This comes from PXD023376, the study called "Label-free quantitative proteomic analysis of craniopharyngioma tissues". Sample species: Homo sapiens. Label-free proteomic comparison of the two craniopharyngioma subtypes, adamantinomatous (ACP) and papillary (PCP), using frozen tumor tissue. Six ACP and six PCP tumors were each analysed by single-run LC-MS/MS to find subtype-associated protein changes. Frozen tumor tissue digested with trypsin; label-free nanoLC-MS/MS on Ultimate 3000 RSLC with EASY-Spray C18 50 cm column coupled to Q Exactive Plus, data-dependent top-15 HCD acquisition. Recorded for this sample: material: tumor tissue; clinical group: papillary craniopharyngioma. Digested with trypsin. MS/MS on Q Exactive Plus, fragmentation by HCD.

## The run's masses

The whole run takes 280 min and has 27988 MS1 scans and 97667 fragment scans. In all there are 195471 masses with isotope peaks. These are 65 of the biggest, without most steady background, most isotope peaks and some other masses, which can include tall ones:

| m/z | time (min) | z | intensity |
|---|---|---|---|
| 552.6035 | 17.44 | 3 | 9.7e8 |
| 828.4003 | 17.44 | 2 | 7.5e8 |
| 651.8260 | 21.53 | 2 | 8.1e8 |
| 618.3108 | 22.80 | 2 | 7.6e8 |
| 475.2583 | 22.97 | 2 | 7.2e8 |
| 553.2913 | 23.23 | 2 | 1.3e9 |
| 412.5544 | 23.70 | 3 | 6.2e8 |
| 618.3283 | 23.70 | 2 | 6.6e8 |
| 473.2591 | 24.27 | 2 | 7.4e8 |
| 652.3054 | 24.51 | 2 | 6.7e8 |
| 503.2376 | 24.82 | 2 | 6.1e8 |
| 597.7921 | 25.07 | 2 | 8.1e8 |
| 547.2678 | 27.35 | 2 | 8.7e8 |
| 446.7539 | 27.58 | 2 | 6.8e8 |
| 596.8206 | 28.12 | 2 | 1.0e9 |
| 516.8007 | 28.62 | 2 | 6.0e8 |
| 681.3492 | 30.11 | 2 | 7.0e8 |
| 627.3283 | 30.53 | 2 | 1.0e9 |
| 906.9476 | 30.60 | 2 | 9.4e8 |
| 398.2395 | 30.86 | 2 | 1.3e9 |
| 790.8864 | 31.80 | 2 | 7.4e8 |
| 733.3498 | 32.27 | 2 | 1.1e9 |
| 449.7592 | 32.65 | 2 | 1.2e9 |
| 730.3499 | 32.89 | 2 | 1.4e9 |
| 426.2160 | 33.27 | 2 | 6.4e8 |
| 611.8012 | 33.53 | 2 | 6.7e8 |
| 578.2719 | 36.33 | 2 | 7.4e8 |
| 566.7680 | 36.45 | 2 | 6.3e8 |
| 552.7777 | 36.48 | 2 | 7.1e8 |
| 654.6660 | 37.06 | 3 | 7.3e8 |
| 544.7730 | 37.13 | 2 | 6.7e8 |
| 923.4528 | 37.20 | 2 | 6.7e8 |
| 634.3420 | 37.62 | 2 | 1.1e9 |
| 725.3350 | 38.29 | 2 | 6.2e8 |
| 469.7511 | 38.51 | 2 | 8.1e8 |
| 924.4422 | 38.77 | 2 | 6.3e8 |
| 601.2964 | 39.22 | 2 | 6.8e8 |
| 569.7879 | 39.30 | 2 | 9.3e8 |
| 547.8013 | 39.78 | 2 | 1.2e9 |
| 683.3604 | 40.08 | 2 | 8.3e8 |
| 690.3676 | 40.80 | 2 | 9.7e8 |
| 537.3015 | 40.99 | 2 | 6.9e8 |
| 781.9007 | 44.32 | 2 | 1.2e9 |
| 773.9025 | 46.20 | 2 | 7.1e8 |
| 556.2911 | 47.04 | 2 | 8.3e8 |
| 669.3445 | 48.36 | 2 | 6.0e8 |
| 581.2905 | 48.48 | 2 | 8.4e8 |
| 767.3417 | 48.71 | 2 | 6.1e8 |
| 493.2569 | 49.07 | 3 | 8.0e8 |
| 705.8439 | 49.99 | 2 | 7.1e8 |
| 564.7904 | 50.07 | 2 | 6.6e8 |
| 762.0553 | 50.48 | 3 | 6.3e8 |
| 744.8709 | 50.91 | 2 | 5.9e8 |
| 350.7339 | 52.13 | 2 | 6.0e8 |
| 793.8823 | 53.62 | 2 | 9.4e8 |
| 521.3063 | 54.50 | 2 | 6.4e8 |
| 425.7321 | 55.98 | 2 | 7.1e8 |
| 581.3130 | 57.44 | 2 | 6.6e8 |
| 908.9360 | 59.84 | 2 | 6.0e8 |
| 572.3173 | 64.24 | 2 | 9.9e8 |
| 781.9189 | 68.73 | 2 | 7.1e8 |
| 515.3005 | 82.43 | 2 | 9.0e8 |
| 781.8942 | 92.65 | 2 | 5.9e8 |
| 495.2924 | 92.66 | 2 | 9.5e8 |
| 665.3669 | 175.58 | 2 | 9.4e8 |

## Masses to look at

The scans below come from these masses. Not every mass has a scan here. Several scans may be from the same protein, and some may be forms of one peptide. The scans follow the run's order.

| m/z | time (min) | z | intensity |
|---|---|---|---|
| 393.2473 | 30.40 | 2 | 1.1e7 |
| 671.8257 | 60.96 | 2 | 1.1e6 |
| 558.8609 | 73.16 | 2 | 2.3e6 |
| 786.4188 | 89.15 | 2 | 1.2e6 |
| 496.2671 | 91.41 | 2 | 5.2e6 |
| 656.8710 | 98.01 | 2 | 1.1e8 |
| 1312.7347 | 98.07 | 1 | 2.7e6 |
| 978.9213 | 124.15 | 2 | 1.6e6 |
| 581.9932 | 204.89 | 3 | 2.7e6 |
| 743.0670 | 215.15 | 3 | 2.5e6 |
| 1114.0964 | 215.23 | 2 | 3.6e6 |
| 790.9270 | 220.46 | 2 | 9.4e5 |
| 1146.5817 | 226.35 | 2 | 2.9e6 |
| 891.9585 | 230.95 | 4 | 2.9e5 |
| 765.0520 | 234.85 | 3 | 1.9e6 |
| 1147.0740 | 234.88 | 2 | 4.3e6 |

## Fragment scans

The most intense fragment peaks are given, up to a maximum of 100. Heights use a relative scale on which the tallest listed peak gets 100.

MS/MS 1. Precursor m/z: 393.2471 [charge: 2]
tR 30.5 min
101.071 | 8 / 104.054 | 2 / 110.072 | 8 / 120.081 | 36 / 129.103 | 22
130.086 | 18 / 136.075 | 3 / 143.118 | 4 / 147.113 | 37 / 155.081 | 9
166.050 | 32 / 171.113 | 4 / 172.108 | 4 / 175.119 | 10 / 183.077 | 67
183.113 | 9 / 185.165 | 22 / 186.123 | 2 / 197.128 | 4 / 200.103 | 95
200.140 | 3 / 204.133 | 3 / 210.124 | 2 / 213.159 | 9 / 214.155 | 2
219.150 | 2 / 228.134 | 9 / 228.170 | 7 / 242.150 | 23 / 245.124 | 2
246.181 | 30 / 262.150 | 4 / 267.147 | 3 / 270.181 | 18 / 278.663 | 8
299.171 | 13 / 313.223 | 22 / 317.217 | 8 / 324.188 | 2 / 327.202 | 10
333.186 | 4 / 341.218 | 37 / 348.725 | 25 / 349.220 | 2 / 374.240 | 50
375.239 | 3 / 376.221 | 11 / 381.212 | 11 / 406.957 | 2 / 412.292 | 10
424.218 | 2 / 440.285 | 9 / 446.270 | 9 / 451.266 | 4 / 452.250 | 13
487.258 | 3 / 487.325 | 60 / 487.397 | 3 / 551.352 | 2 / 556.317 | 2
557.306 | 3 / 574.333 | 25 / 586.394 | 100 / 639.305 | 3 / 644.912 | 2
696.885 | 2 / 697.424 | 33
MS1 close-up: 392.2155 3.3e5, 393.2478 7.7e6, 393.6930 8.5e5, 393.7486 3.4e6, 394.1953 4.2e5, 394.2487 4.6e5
Top hit: AQVLGAVK
Chance of being right: 99%
Fragment ions: y6 at 586.394, b2 at 200.103, b2-17 at 183.077, y5 at 487.325, y4 at 374.240, y1 at 147.113, internal QVL at 341.218, y7-17 at 697.424, y2 at 246.181, internal LGA at 242.150, internal VL-28 at 185.165, y1-18 at 129.103, y1-17 at 130.086, internal VLG at 270.181, b3 at 299.171, b5-17 at 452.250, internal QV at 228.134, internal VL at 213.159, y3 at 317.217, imm(Q) at 101.071, y2-18 at 228.170, internal LG-28 at 143.118, internal LG at 171.113, b5-18 at 451.266, a2 at 172.108, internal QV-28 at 200.140

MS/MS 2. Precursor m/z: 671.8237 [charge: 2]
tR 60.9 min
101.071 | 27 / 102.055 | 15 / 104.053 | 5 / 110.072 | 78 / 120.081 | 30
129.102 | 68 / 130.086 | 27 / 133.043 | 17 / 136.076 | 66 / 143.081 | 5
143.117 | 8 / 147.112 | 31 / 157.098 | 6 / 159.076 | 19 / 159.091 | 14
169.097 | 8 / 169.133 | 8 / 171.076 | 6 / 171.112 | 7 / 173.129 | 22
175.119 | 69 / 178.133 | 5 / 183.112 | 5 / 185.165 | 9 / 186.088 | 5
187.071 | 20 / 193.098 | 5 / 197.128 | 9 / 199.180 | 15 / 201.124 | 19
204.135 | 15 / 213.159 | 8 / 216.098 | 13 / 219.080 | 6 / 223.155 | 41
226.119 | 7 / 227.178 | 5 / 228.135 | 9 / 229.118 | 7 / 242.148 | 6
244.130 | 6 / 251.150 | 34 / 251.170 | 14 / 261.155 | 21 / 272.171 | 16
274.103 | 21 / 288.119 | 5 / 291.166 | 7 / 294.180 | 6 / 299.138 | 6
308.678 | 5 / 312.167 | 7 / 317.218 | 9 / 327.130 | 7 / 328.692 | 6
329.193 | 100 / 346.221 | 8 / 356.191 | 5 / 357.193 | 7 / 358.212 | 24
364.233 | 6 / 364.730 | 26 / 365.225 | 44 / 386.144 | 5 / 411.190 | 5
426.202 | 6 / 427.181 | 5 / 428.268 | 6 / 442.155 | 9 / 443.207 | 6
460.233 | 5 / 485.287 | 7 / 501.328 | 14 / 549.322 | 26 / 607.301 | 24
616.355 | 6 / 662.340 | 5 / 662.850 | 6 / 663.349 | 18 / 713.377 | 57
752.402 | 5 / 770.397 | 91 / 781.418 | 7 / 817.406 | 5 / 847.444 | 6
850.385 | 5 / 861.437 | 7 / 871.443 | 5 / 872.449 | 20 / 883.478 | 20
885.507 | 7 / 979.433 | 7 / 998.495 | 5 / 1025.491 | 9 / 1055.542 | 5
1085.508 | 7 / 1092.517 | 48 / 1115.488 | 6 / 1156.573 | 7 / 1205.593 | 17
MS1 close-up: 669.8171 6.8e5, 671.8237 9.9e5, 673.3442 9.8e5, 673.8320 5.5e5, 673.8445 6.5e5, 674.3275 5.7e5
Top hit: GETGDLGPMGVPGR
Chance of being right: 99%
Fragment ions: y3 at 329.193, y8 at 770.397, y1 at 175.119, y7 at 713.377, internal TGD at 274.103, y9 at 883.478, b2 at 187.071, a2 at 159.076, imm(E) at 102.055, b5-18 at 442.155, b4-18 at 327.130, y5 at 485.287, y3-17 at 312.167, y12 at 1156.573, y7^2 at 357.193, y4 at 428.268, imm(M) at 104.053, y10 at 998.495, y11 at 1055.542, b3 at 288.119

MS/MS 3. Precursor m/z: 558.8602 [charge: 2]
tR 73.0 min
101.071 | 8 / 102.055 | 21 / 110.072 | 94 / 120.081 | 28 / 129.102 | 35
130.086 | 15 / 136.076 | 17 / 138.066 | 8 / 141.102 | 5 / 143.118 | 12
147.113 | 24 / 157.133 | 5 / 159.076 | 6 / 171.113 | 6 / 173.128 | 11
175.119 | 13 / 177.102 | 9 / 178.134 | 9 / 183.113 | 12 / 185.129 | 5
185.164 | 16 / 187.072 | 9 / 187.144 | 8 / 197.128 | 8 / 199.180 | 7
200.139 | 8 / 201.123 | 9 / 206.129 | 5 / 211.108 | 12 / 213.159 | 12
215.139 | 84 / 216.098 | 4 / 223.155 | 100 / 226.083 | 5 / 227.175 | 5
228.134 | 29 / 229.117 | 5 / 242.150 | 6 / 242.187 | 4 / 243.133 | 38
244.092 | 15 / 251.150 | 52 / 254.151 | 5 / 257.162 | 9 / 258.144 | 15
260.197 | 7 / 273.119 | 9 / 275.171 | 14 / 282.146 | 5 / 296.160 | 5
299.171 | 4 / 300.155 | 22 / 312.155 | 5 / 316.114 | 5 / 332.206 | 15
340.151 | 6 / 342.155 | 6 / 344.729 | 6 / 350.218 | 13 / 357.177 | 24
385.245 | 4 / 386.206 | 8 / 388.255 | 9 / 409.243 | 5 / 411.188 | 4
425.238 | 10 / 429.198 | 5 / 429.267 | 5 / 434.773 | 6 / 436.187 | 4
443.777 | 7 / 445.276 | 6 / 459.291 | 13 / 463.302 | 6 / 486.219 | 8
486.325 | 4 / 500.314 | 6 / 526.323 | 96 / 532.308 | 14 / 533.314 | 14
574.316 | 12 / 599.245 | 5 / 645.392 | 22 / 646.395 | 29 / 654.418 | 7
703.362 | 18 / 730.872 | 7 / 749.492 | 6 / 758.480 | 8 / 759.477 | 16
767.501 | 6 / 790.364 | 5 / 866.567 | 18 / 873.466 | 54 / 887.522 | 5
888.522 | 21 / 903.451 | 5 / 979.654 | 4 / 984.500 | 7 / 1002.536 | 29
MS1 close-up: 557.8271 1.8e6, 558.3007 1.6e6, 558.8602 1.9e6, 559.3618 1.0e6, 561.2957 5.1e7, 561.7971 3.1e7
Top hit: HIVLKPPTIV
Chance of being right: 99%
Fragment ions: a2 at 223.155, y5 at 526.323, imm(H) at 110.072, b2 at 251.150, y8 at 866.567, b3-18 at 332.206, b3 at 350.218, y2-18 at 213.159, b8^2 at 443.777, y6 at 654.418, y7 at 767.501, b6^2 at 344.729, b4 at 463.302, y7-18 at 749.492, b8-18^2 at 434.773, internal PPTI at 409.243, internal PPT at 296.160, y4 at 429.267, y9 at 979.654

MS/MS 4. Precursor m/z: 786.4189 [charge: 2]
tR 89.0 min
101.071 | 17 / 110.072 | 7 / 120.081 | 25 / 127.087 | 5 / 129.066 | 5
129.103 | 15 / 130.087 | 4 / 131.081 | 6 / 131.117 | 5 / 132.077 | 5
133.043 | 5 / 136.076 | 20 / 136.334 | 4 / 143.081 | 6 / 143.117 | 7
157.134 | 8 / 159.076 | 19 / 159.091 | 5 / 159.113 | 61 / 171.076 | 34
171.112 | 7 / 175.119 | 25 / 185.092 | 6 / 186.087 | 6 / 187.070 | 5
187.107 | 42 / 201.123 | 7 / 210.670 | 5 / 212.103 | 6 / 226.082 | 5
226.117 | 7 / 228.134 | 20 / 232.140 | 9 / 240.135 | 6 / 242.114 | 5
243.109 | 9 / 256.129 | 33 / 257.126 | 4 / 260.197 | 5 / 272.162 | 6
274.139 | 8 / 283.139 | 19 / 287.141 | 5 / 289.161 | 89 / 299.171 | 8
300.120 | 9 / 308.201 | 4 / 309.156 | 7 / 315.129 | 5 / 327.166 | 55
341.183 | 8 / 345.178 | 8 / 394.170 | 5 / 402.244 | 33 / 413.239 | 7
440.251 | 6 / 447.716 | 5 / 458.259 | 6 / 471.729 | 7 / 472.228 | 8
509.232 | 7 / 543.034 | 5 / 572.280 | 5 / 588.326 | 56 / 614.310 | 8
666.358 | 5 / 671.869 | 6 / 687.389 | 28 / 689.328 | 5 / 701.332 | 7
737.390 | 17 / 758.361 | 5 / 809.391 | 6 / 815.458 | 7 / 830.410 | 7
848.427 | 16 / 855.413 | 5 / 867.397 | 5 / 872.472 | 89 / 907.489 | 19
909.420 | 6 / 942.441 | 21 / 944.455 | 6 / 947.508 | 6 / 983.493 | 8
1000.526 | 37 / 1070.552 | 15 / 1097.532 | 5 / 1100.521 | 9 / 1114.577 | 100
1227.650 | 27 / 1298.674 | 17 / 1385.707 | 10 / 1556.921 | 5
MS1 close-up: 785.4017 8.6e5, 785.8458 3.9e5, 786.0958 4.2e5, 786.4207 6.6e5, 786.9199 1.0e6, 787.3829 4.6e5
Top hit: SVSALNQGQVWIGGR
Chance of being right: 99%
Fragment ions: y10 at 1114.577, y8 at 872.472, y3 at 289.161, a2 at 159.113, y5 at 588.326, b4-18 at 327.166, b2 at 187.107, y9 at 1000.526, b3-18 at 256.129, y4 at 402.244, y6 at 687.389, y11 at 1227.650, y1 at 175.119, internal LN at 228.134, internal SA at 159.076, imm(Q) at 101.071, y12 at 1298.674, y13 at 1385.707, internal NQ at 243.109, y2 at 232.140, b3 at 274.139, y9-17 at 983.493, b4 at 345.178, internal ALN at 299.171, internal IG-28 at 143.117, y7 at 815.458, internal IG at 171.112, internal SA-28 at 131.081, internal SAL at 272.162, b5-18 at 440.251, internal QG at 186.087, b5 at 458.259, y10-17 at 1097.532, imm(W) at 159.091

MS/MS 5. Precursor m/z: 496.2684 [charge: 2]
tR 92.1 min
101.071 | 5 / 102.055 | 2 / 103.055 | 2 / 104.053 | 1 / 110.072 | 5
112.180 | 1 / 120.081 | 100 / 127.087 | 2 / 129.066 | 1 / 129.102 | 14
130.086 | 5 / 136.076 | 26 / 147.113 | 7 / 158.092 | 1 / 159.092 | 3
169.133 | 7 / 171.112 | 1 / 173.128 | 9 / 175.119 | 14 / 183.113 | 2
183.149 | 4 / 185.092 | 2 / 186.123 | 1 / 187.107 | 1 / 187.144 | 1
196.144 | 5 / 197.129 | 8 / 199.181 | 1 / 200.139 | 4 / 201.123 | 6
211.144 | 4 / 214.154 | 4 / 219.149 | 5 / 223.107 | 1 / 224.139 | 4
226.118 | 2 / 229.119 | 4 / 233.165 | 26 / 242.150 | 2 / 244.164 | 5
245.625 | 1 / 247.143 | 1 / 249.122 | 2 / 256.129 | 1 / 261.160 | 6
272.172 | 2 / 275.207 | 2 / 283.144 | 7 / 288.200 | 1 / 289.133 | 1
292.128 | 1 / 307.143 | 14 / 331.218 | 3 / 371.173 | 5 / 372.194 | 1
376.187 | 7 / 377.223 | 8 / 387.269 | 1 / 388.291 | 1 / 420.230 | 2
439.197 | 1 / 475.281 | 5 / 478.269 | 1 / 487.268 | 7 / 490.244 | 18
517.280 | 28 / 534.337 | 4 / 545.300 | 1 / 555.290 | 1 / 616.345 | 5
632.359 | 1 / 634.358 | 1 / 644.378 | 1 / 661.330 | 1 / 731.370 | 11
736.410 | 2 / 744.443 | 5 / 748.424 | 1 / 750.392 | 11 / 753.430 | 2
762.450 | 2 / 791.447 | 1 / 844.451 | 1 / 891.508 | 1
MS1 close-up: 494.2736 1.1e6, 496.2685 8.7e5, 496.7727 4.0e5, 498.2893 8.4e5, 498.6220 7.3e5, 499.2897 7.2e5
Top hit: FLDVPLC(cam)K
Chance of being right: 99%
Fragment ions: imm(F) at 120.081, y4 at 517.280, a2 at 233.165, y2 at 307.143, y1-18 at 129.102, y6 at 731.370, internal VP at 197.129, y1 at 147.113, prec-18^2 at 487.268, b3 at 376.187, internal VP-28 at 169.133, b2 at 261.160, internal LD-28 at 201.123, internal PLC(cam) at 371.173, y5 at 616.345, y1-17 at 130.086, internal PL-28 at 183.149, internal PL at 211.144, internal LD at 229.119, y3 at 420.230, y2-18 at 289.133, y7 at 844.451

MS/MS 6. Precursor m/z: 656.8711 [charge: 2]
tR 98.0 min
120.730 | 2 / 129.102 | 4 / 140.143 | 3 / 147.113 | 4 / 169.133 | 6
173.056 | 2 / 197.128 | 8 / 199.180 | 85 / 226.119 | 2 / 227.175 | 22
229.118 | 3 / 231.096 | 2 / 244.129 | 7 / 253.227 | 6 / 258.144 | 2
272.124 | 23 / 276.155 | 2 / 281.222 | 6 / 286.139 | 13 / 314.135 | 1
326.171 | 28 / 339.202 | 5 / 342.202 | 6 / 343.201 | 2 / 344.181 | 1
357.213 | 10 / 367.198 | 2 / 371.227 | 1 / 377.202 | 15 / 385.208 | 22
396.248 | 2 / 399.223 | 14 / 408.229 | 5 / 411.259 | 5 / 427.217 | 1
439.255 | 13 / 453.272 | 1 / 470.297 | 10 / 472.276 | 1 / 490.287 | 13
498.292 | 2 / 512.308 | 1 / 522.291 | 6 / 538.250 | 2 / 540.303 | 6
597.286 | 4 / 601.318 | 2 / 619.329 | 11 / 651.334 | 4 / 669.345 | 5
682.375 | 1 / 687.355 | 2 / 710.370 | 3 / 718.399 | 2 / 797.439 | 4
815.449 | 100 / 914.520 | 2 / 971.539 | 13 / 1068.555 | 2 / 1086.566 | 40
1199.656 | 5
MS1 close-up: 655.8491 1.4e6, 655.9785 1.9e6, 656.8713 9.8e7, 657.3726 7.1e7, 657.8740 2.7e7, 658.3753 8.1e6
Top hit: IIDGVPVEITEK
Chance of being right: 99%
Fragment ions: y7 at 815.449, a2 at 199.180, y10 at 1086.566, internal PVE at 326.171, internal DGV at 272.124, b2 at 227.175, internal IDGV at 385.208, y3 at 377.202, b4 at 399.223, y4 at 490.287, y9 at 971.539, internal PVEI at 439.255, internal IDG at 286.139, y5 at 619.329, a5 at 470.297, internal VP at 197.128, internal VP-28 at 169.133, b3 at 342.202, internal PVEIT at 540.303, internal PVEITE at 669.345, y11 at 1199.656, y7^2 at 408.229, y1-18 at 129.102, y1 at 147.113, y7-18 at 797.439, internal ID at 229.118, y8 at 914.520, y2 at 276.155, internal DG at 173.056, y10-18 at 1068.555, y5-18 at 601.318, b5 at 498.292, y2-18 at 258.144, y6 at 718.399, internal TE at 231.096, internal EIT at 344.181, a4 at 371.227, y4-18 at 472.276

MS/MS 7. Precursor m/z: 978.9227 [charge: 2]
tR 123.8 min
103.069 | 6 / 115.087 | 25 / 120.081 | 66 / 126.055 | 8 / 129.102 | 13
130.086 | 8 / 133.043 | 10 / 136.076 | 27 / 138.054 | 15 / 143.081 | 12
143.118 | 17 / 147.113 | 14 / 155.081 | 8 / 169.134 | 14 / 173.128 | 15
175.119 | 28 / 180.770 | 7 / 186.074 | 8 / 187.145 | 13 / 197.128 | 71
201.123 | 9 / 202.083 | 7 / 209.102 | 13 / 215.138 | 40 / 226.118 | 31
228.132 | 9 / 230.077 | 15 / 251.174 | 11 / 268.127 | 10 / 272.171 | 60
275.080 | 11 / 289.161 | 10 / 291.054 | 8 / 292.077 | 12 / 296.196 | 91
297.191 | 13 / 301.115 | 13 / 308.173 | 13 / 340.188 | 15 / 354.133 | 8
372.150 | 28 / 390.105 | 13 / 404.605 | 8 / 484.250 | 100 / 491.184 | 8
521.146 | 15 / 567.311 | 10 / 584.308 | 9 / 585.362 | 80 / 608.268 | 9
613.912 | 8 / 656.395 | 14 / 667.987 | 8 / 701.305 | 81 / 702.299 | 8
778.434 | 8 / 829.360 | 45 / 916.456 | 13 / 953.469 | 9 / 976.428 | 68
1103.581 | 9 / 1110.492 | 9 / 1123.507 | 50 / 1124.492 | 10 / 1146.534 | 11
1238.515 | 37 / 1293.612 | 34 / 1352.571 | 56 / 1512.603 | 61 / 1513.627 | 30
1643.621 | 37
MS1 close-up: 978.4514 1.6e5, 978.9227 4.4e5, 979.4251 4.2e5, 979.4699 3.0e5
Top hit: ITVMC(cam)NDFFQGC(cam)PDRP
Chance of being right: 99%
Fragment ions: y4 at 484.250, b3-18 at 296.196, y6 at 701.305, b2-18 at 197.128, y8 at 976.428, imm(F) at 120.081, y12 at 1512.603, y2 at 272.171, y11 at 1352.571, y9 at 1123.507, y7 at 829.360, b2 at 215.138, y13 at 1643.621, y10 at 1238.515, internal ND at 230.077, internal TV-28 at 173.128, internal MC(cam)ND at 521.146, internal C(cam)ND at 390.105, a2 at 187.145, internal MC(cam) at 292.077, internal C(cam)N at 275.080, imm(C(cam)) at 133.043, internal TV at 201.123, b9-18 at 1110.492, b6-17 at 702.299, internal ND-28 at 202.083

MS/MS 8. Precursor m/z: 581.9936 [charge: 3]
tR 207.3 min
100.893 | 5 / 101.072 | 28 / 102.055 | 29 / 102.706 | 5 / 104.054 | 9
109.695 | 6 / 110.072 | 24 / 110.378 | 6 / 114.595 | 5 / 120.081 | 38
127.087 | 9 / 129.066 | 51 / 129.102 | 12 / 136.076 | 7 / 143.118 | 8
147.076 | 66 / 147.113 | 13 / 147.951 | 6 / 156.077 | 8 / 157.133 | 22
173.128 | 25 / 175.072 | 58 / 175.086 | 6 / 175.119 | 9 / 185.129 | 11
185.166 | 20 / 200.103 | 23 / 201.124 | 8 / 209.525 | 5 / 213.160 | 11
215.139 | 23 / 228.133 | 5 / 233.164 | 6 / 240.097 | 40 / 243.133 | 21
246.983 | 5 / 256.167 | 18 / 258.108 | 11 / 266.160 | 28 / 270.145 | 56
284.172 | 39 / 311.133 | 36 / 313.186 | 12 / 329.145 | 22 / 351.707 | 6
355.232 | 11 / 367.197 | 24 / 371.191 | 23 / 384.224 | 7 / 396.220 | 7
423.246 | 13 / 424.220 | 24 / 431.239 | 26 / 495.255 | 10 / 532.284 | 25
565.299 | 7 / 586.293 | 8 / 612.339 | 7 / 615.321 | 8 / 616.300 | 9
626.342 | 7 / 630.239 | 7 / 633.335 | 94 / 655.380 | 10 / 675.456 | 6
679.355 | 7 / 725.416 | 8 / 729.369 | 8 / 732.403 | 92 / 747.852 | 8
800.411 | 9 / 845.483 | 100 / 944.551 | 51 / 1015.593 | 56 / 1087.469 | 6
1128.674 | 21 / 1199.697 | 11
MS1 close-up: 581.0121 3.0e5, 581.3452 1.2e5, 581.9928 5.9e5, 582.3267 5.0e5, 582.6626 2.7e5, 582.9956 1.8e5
Top hit: SSLEQALAVLVTTFHK
Chance of being right: 99%
Fragment ions: y7 at 845.483, y5 at 633.335, y6 at 732.403, a2 at 147.076, b2 at 175.072, y9 at 1015.593, b3-18 at 270.145, y8 at 944.551, internal EQ-18 at 240.097, y2 at 284.172, imm(F) at 120.081, internal EQA-18 at 311.133, imm(E) at 102.055, imm(Q) at 101.072, y2-18 at 266.160, y3 at 431.239, y4 at 532.284, internal SL-28 at 173.128, imm(H) at 110.072, internal LE-28 at 215.139, internal QA at 200.103, internal LEQ at 371.191, internal AL-28 at 157.133, internal EQA at 329.145, internal LE at 243.133, y10 at 1128.674, internal VL-28 at 185.166, internal ALA at 256.167, y1 at 147.113, y7^2 at 423.246, internal QAL at 313.186, y1-18 at 129.102, internal VL at 213.160, internal AL at 185.129, internal EQ at 258.108, internal ALAV at 355.232, y11 at 1199.697, y12-18^2 at 655.380, b6 at 616.300, b8 at 800.411, b7 at 729.369, internal SL at 201.124, y5-18 at 615.321, internal QALA at 384.224

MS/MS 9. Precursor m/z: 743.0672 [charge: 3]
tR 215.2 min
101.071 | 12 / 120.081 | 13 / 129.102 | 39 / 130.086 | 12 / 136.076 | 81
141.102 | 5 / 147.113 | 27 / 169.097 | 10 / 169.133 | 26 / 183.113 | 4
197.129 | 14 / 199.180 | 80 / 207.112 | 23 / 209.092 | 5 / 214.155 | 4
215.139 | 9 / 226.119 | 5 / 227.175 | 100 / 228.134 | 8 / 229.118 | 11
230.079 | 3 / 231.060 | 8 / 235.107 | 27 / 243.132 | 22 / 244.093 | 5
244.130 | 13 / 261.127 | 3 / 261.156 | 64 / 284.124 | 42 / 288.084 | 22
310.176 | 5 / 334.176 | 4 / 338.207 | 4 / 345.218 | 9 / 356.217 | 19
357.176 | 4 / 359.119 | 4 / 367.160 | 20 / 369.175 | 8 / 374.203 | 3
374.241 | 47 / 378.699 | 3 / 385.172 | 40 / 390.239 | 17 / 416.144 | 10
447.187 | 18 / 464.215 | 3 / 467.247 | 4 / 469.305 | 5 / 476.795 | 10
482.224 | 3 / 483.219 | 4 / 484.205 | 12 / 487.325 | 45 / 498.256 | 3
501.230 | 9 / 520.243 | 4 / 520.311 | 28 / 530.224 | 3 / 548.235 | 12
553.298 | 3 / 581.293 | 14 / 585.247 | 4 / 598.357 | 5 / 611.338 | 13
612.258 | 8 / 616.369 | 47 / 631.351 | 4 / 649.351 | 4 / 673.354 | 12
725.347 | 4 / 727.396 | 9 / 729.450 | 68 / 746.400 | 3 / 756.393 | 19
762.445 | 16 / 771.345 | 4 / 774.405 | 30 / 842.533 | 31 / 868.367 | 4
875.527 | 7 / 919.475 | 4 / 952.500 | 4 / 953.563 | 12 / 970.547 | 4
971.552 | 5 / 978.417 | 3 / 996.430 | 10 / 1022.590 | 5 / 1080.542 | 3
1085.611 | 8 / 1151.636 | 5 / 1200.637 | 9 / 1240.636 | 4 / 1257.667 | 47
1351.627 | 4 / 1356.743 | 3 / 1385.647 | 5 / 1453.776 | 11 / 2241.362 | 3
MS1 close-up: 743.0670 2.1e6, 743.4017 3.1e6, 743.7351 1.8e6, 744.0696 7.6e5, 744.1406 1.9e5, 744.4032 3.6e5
Top hit: LLYPADTPVGN(deam)DQLLEILNK
Chance of being right: 98%
Fragment ions: b2 at 227.175, imm(Y) at 136.076, a2 at 199.180, y6 at 729.450, y2 at 261.156, y5 at 616.369, y3 at 374.241, y11 at 1257.667, y4 at 487.325, internal PAD at 284.124, internal PADT at 385.172, y1-18 at 129.102, y7 at 842.533, b7 at 774.405, y1 at 147.113, internal PV-28 at 169.133, internal LE at 243.132, internal GN(deam)D at 288.084, y6-18^2 at 356.217, b7-18 at 756.393, internal YPAD at 447.187, b3 at 390.239, internal PADTPV at 581.293, internal PV at 197.129, y2-17 at 244.130, y1-17 at 130.086, y8-17 at 953.563, b6 at 673.354, imm(Q) at 101.071, internal PVGN(deam)D at 484.205, y13 at 1453.776, internal GN(deam)DQ at 416.144, y8-18^2 at 476.795, internal PA at 169.097, internal LE-28 at 215.139, y13^2 at 727.396, y10 at 1200.637, internal LN at 228.134, internal PVGN(deam) at 369.175, y9 at 1085.611, internal PVGN(deam)DQ at 612.258, internal N(deam)D at 231.060, internal DQ at 244.093, b13 at 1385.647, internal LLEI at 469.305, internal PA-28 at 141.102, y5-18 at 598.357, internal N(deam)DQ at 359.119, y17^2 at 919.475, internal DQL at 357.176, b9-18 at 952.500, y11-17 at 1240.636, internal PADTP at 482.224, y12 at 1356.743

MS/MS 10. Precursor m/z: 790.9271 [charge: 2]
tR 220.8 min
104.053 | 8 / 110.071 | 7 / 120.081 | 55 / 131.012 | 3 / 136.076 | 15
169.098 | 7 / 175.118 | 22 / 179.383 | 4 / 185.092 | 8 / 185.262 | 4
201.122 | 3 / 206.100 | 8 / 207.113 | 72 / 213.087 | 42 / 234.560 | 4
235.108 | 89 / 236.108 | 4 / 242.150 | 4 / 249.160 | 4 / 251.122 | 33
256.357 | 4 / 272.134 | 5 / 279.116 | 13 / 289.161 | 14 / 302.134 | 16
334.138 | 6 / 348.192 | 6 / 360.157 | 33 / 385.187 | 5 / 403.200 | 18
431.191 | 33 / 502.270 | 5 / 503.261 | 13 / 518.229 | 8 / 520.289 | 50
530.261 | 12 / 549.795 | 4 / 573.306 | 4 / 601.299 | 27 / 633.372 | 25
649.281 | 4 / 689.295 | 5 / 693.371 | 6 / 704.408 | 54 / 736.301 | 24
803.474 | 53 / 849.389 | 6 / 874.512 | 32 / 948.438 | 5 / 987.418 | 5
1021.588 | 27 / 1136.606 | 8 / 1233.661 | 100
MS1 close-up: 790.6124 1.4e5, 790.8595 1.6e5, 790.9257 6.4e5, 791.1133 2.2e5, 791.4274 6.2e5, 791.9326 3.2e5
Top hit: SFIPDFAVAIPTFR
Chance of being right: 99%
Fragment ions: y11 at 1233.661, b2 at 235.108, a2 at 207.113, imm(F) at 120.081, y6 at 704.408, y7 at 803.474, y4 at 520.289, internal PD at 213.087, internal PDFA at 431.191, internal PDF at 360.157, y8 at 874.512, y9 at 1021.588, internal PDFAVA at 601.299, y5 at 633.372, y1 at 175.118, y4-17 at 503.261, internal PDFAV at 530.261, y10 at 1136.606, internal PD-28 at 185.092, b3 at 348.192, internal DFA at 334.138, y4-18 at 502.270, internal AVA at 242.150

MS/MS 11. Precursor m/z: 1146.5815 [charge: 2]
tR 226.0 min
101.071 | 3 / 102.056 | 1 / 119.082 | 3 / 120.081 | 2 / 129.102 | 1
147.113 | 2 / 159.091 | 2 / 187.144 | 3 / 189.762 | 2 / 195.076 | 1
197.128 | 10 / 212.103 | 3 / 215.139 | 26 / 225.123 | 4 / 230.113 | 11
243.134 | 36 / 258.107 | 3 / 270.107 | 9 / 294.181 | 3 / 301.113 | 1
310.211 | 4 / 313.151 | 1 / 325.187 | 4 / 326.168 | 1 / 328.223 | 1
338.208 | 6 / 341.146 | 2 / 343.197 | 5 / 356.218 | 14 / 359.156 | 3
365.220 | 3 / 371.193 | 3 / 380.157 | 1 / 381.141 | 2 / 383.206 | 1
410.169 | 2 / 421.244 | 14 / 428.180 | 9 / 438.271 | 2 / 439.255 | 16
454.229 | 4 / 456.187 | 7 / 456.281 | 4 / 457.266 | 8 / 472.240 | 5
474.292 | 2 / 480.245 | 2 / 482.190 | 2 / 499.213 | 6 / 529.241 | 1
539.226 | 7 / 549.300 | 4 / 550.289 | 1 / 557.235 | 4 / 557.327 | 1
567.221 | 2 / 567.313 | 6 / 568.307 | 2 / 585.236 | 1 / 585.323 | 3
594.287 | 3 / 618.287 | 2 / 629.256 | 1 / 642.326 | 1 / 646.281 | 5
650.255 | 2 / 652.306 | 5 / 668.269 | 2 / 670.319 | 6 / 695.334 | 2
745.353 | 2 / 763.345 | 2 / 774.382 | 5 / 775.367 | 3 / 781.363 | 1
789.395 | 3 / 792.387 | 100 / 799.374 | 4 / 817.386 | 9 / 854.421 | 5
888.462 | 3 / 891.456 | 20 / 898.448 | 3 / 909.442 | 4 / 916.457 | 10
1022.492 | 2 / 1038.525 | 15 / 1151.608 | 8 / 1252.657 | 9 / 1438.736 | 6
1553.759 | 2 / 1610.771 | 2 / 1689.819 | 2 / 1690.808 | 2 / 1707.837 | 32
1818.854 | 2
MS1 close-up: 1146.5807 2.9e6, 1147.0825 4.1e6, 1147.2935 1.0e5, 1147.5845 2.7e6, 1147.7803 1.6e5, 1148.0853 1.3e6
Top hit: ELLTQPGDWTLFVPTNDAFK
Chance of being right: 99%
Fragment ions: y7 at 792.387, b2 at 243.134, y15 at 1707.837, a2 at 215.139, y8 at 891.456, b4-18 at 439.255, y9 at 1038.525, b3 at 356.218, internal TQ at 230.113, internal VP at 197.128, internal PTND at 428.180, y11 at 1252.657, internal PGD at 270.107, y10 at 1151.608, b4 at 457.266, internal PGDW at 456.187, b3-18 at 338.208, internal PTNDA at 499.213, b5-18 at 567.313, y12 at 1438.736, internal PGDWTL at 670.319, b8 at 854.421, y7-18 at 774.382, internal PTNDAF at 646.281, internal LTQ at 343.197, b2-18 at 225.123, internal LTQ-18 at 325.187, internal PGDWT at 557.235, internal LLTQ at 456.281, y16-18^2 at 909.442, y3 at 365.220, internal TQ-18 at 212.103, b5 at 585.323, imm(Q) at 101.071, y5 at 594.287, y2 at 294.181, y7-17 at 775.367, y1 at 147.113, y14 at 1610.771, y4 at 480.245, imm(F) at 120.081, y15-17 at 1690.808, y6 at 695.334, y15-18 at 1689.819, b9-18 at 1022.492, imm(W) at 159.091, y13 at 1553.759, y16-17 at 1818.854, a5 at 557.327, a1 at 102.056, internal NDA at 301.113, y1-18 at 129.102, a3 at 328.223, internal PTN at 313.151

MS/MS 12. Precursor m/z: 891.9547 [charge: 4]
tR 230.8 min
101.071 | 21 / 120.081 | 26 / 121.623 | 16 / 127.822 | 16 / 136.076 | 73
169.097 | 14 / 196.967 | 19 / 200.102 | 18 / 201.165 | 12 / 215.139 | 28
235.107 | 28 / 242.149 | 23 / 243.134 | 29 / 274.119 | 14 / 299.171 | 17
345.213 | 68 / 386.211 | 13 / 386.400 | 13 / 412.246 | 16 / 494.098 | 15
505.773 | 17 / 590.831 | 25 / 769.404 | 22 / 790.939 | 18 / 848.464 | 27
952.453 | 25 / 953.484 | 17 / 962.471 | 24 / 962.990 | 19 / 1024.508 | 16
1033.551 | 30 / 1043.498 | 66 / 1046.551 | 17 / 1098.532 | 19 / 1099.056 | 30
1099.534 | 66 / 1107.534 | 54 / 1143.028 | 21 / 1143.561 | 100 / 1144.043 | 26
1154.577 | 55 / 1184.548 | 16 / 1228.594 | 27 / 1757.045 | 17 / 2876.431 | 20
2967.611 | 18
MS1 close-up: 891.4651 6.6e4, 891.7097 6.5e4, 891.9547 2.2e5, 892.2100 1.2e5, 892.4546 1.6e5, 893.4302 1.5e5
Top hit: LEIGQDLIQVAVAQ(deam)YADTVRPEFYFNTHPTK
Chance of being right: 15%
Other possibilities: LEIGQDLIQVAVAQYADTVRPEFYFN(deam)THPTK (confidence 15%); none of these (confidence 70%)
Fragment ions (first sequence): y19^2 at 1143.561, imm(Y) at 136.076, y3 at 345.213, y18-17^2 at 1099.534, y17^2 at 1043.498, y9 at 1154.577, b2 at 243.134, internal YA at 235.107, a2 at 215.139, y21^2 at 1228.594, imm(F) at 120.081, internal IQ at 242.149, b7 at 769.404, imm(Q) at 101.071, internal IGQ at 299.171, y20-17^2 at 1184.548

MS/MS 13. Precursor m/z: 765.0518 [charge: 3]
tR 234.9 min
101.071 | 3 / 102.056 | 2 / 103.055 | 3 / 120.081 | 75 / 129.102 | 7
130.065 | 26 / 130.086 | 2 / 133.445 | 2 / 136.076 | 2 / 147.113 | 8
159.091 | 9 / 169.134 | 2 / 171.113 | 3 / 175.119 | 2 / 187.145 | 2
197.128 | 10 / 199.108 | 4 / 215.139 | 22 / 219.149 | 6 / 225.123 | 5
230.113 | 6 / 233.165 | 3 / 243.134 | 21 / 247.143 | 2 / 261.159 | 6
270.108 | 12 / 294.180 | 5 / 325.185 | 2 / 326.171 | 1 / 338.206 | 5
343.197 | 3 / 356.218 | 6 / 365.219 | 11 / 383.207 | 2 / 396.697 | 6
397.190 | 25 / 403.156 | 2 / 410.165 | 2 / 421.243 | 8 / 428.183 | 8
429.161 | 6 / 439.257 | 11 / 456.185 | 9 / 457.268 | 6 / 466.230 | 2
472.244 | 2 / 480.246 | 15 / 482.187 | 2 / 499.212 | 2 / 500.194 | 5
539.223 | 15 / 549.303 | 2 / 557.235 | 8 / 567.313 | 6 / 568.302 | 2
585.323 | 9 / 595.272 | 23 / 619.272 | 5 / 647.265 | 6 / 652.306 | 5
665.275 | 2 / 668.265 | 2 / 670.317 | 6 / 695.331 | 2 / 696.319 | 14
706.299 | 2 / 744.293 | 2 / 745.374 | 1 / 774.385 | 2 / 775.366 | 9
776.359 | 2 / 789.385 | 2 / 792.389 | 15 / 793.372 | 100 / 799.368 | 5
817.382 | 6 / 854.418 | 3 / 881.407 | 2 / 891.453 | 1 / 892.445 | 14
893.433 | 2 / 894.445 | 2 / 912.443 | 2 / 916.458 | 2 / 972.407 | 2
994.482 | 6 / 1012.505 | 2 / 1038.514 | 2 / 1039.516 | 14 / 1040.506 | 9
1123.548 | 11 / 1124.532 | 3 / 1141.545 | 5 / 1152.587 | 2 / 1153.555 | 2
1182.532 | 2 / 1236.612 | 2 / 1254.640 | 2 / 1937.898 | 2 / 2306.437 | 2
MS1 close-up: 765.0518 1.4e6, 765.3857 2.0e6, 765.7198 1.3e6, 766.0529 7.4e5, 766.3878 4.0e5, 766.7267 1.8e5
Against scan 11, this peptide measures about 0.99 Da heavier. Shared peaks include scan 11's b3, b4, b5, b8, y1, y2, y3 and y4. Shifted by that mass: that scan's y5 to 595.272, y6 to 696.319, y7 to 793.372, y8 to 892.445, y9 to 1039.516.
Top hit: ELLTQPGDWTLFVPTN(deam)DAFK
Chance of being right: 99%
Fragment ions: y7 at 793.372, imm(F) at 120.081, y7^2 at 397.190, y5 at 595.272, a2 at 215.139, b2 at 243.134, y4 at 480.246, y8 at 892.445, y6 at 696.319, y9 at 1039.516, internal PGD at 270.108, b4-18 at 439.257, y3 at 365.219, b10-18 at 1123.548, internal VP at 197.128, b9 at 1040.506, imm(W) at 159.091, y7-18 at 775.366, internal PGDW at 456.185, b5 at 585.323, internal PGDWT at 557.235, y1 at 147.113, y1-18 at 129.102, b3 at 356.218, internal PGDWTL at 670.317, internal PTN(deam)D at 429.161, internal LF at 261.159, internal PTN(deam)DAF at 647.265, internal FV-28 at 219.149, b5-18 at 567.313, internal TQ at 230.113, b4 at 457.268, b10 at 1141.545, b2-18 at 225.123, y2 at 294.180, b3-18 at 338.206, internal PT at 199.108, internal LF-28 at 233.165, b10-17 at 1124.532, internal PT-28 at 171.113, b8 at 854.418, imm(Q) at 101.071, internal LTQ at 343.197, y1-17 at 130.086, b11 at 1254.640, a9 at 1012.505, y10 at 1152.587, internal LTQ-18 at 325.185, b11-18 at 1236.612, internal VP-28 at 169.134, a1 at 102.056, internal FV at 247.143, b5-17 at 568.302

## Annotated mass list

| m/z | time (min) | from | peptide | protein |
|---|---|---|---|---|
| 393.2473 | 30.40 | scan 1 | AQVLGAVK | COL6A3 |
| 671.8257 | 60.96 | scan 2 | GETGDLGPMGVPGR | COL6A3 |
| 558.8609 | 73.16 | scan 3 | HIVLKPPTIV | COL6A3 |
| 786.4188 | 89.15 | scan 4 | SVSALNQGQVWIGGR | PRG2 |
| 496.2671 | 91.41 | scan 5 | FLDVPLC(cam)K | FOLR2 |
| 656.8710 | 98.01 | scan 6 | IIDGVPVEITEK | POSTN |
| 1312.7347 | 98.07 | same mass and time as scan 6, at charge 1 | IIDGVPVEITEK | POSTN |
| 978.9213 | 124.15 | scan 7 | ITVMC(cam)NDFFQGC(cam)PDRP | S100A2 |
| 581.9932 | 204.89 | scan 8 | SSLEQALAVLVTTFHK | S100A2 |
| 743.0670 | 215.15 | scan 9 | LLYPADTPVGN(deam)DQLLEILNK | POSTN |
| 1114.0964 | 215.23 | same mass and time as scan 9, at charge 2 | LLYPADTPVGN(deam)DQLLEILNK | POSTN |
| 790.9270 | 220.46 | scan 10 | SFIPDFAVAIPTFR | COL6A3 |
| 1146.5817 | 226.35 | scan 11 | ELLTQPGDWTLFVPTNDAFK | POSTN |
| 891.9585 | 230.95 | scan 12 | LEIGQDLIQVAVAQ(deam)YADTVRPEFYFNTHPTK (only a guess) | COL6A3, if the peptide is right |
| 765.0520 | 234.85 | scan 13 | ELLTQPGDWTLFVPTN(deam)DAFK | POSTN |
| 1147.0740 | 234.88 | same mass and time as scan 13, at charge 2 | ELLTQPGDWTLFVPTN(deam)DAFK | POSTN |

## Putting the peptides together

- Scans 1, 2, 3 and 10: 4 peptides of Collagen alpha-3(VI) chain (COL6A3, P12111). These scans cover residues 303-310, 426-435, 1179-1192 and 2171-2184 of its 3177 residues. Scan 12 may belong here too.
- Scans 6, 9, 11 and 13: 3 peptides of Periostin (POSTN, Q15063). These scans cover residues 523-542, 627-646 and 736-747 of its 836 residues.
- Scans 7 and 8: 2 peptides of Protein S100-A2 (S100A2, P29034). These scans cover residues 4-19 and 83-98 of its 98 residues.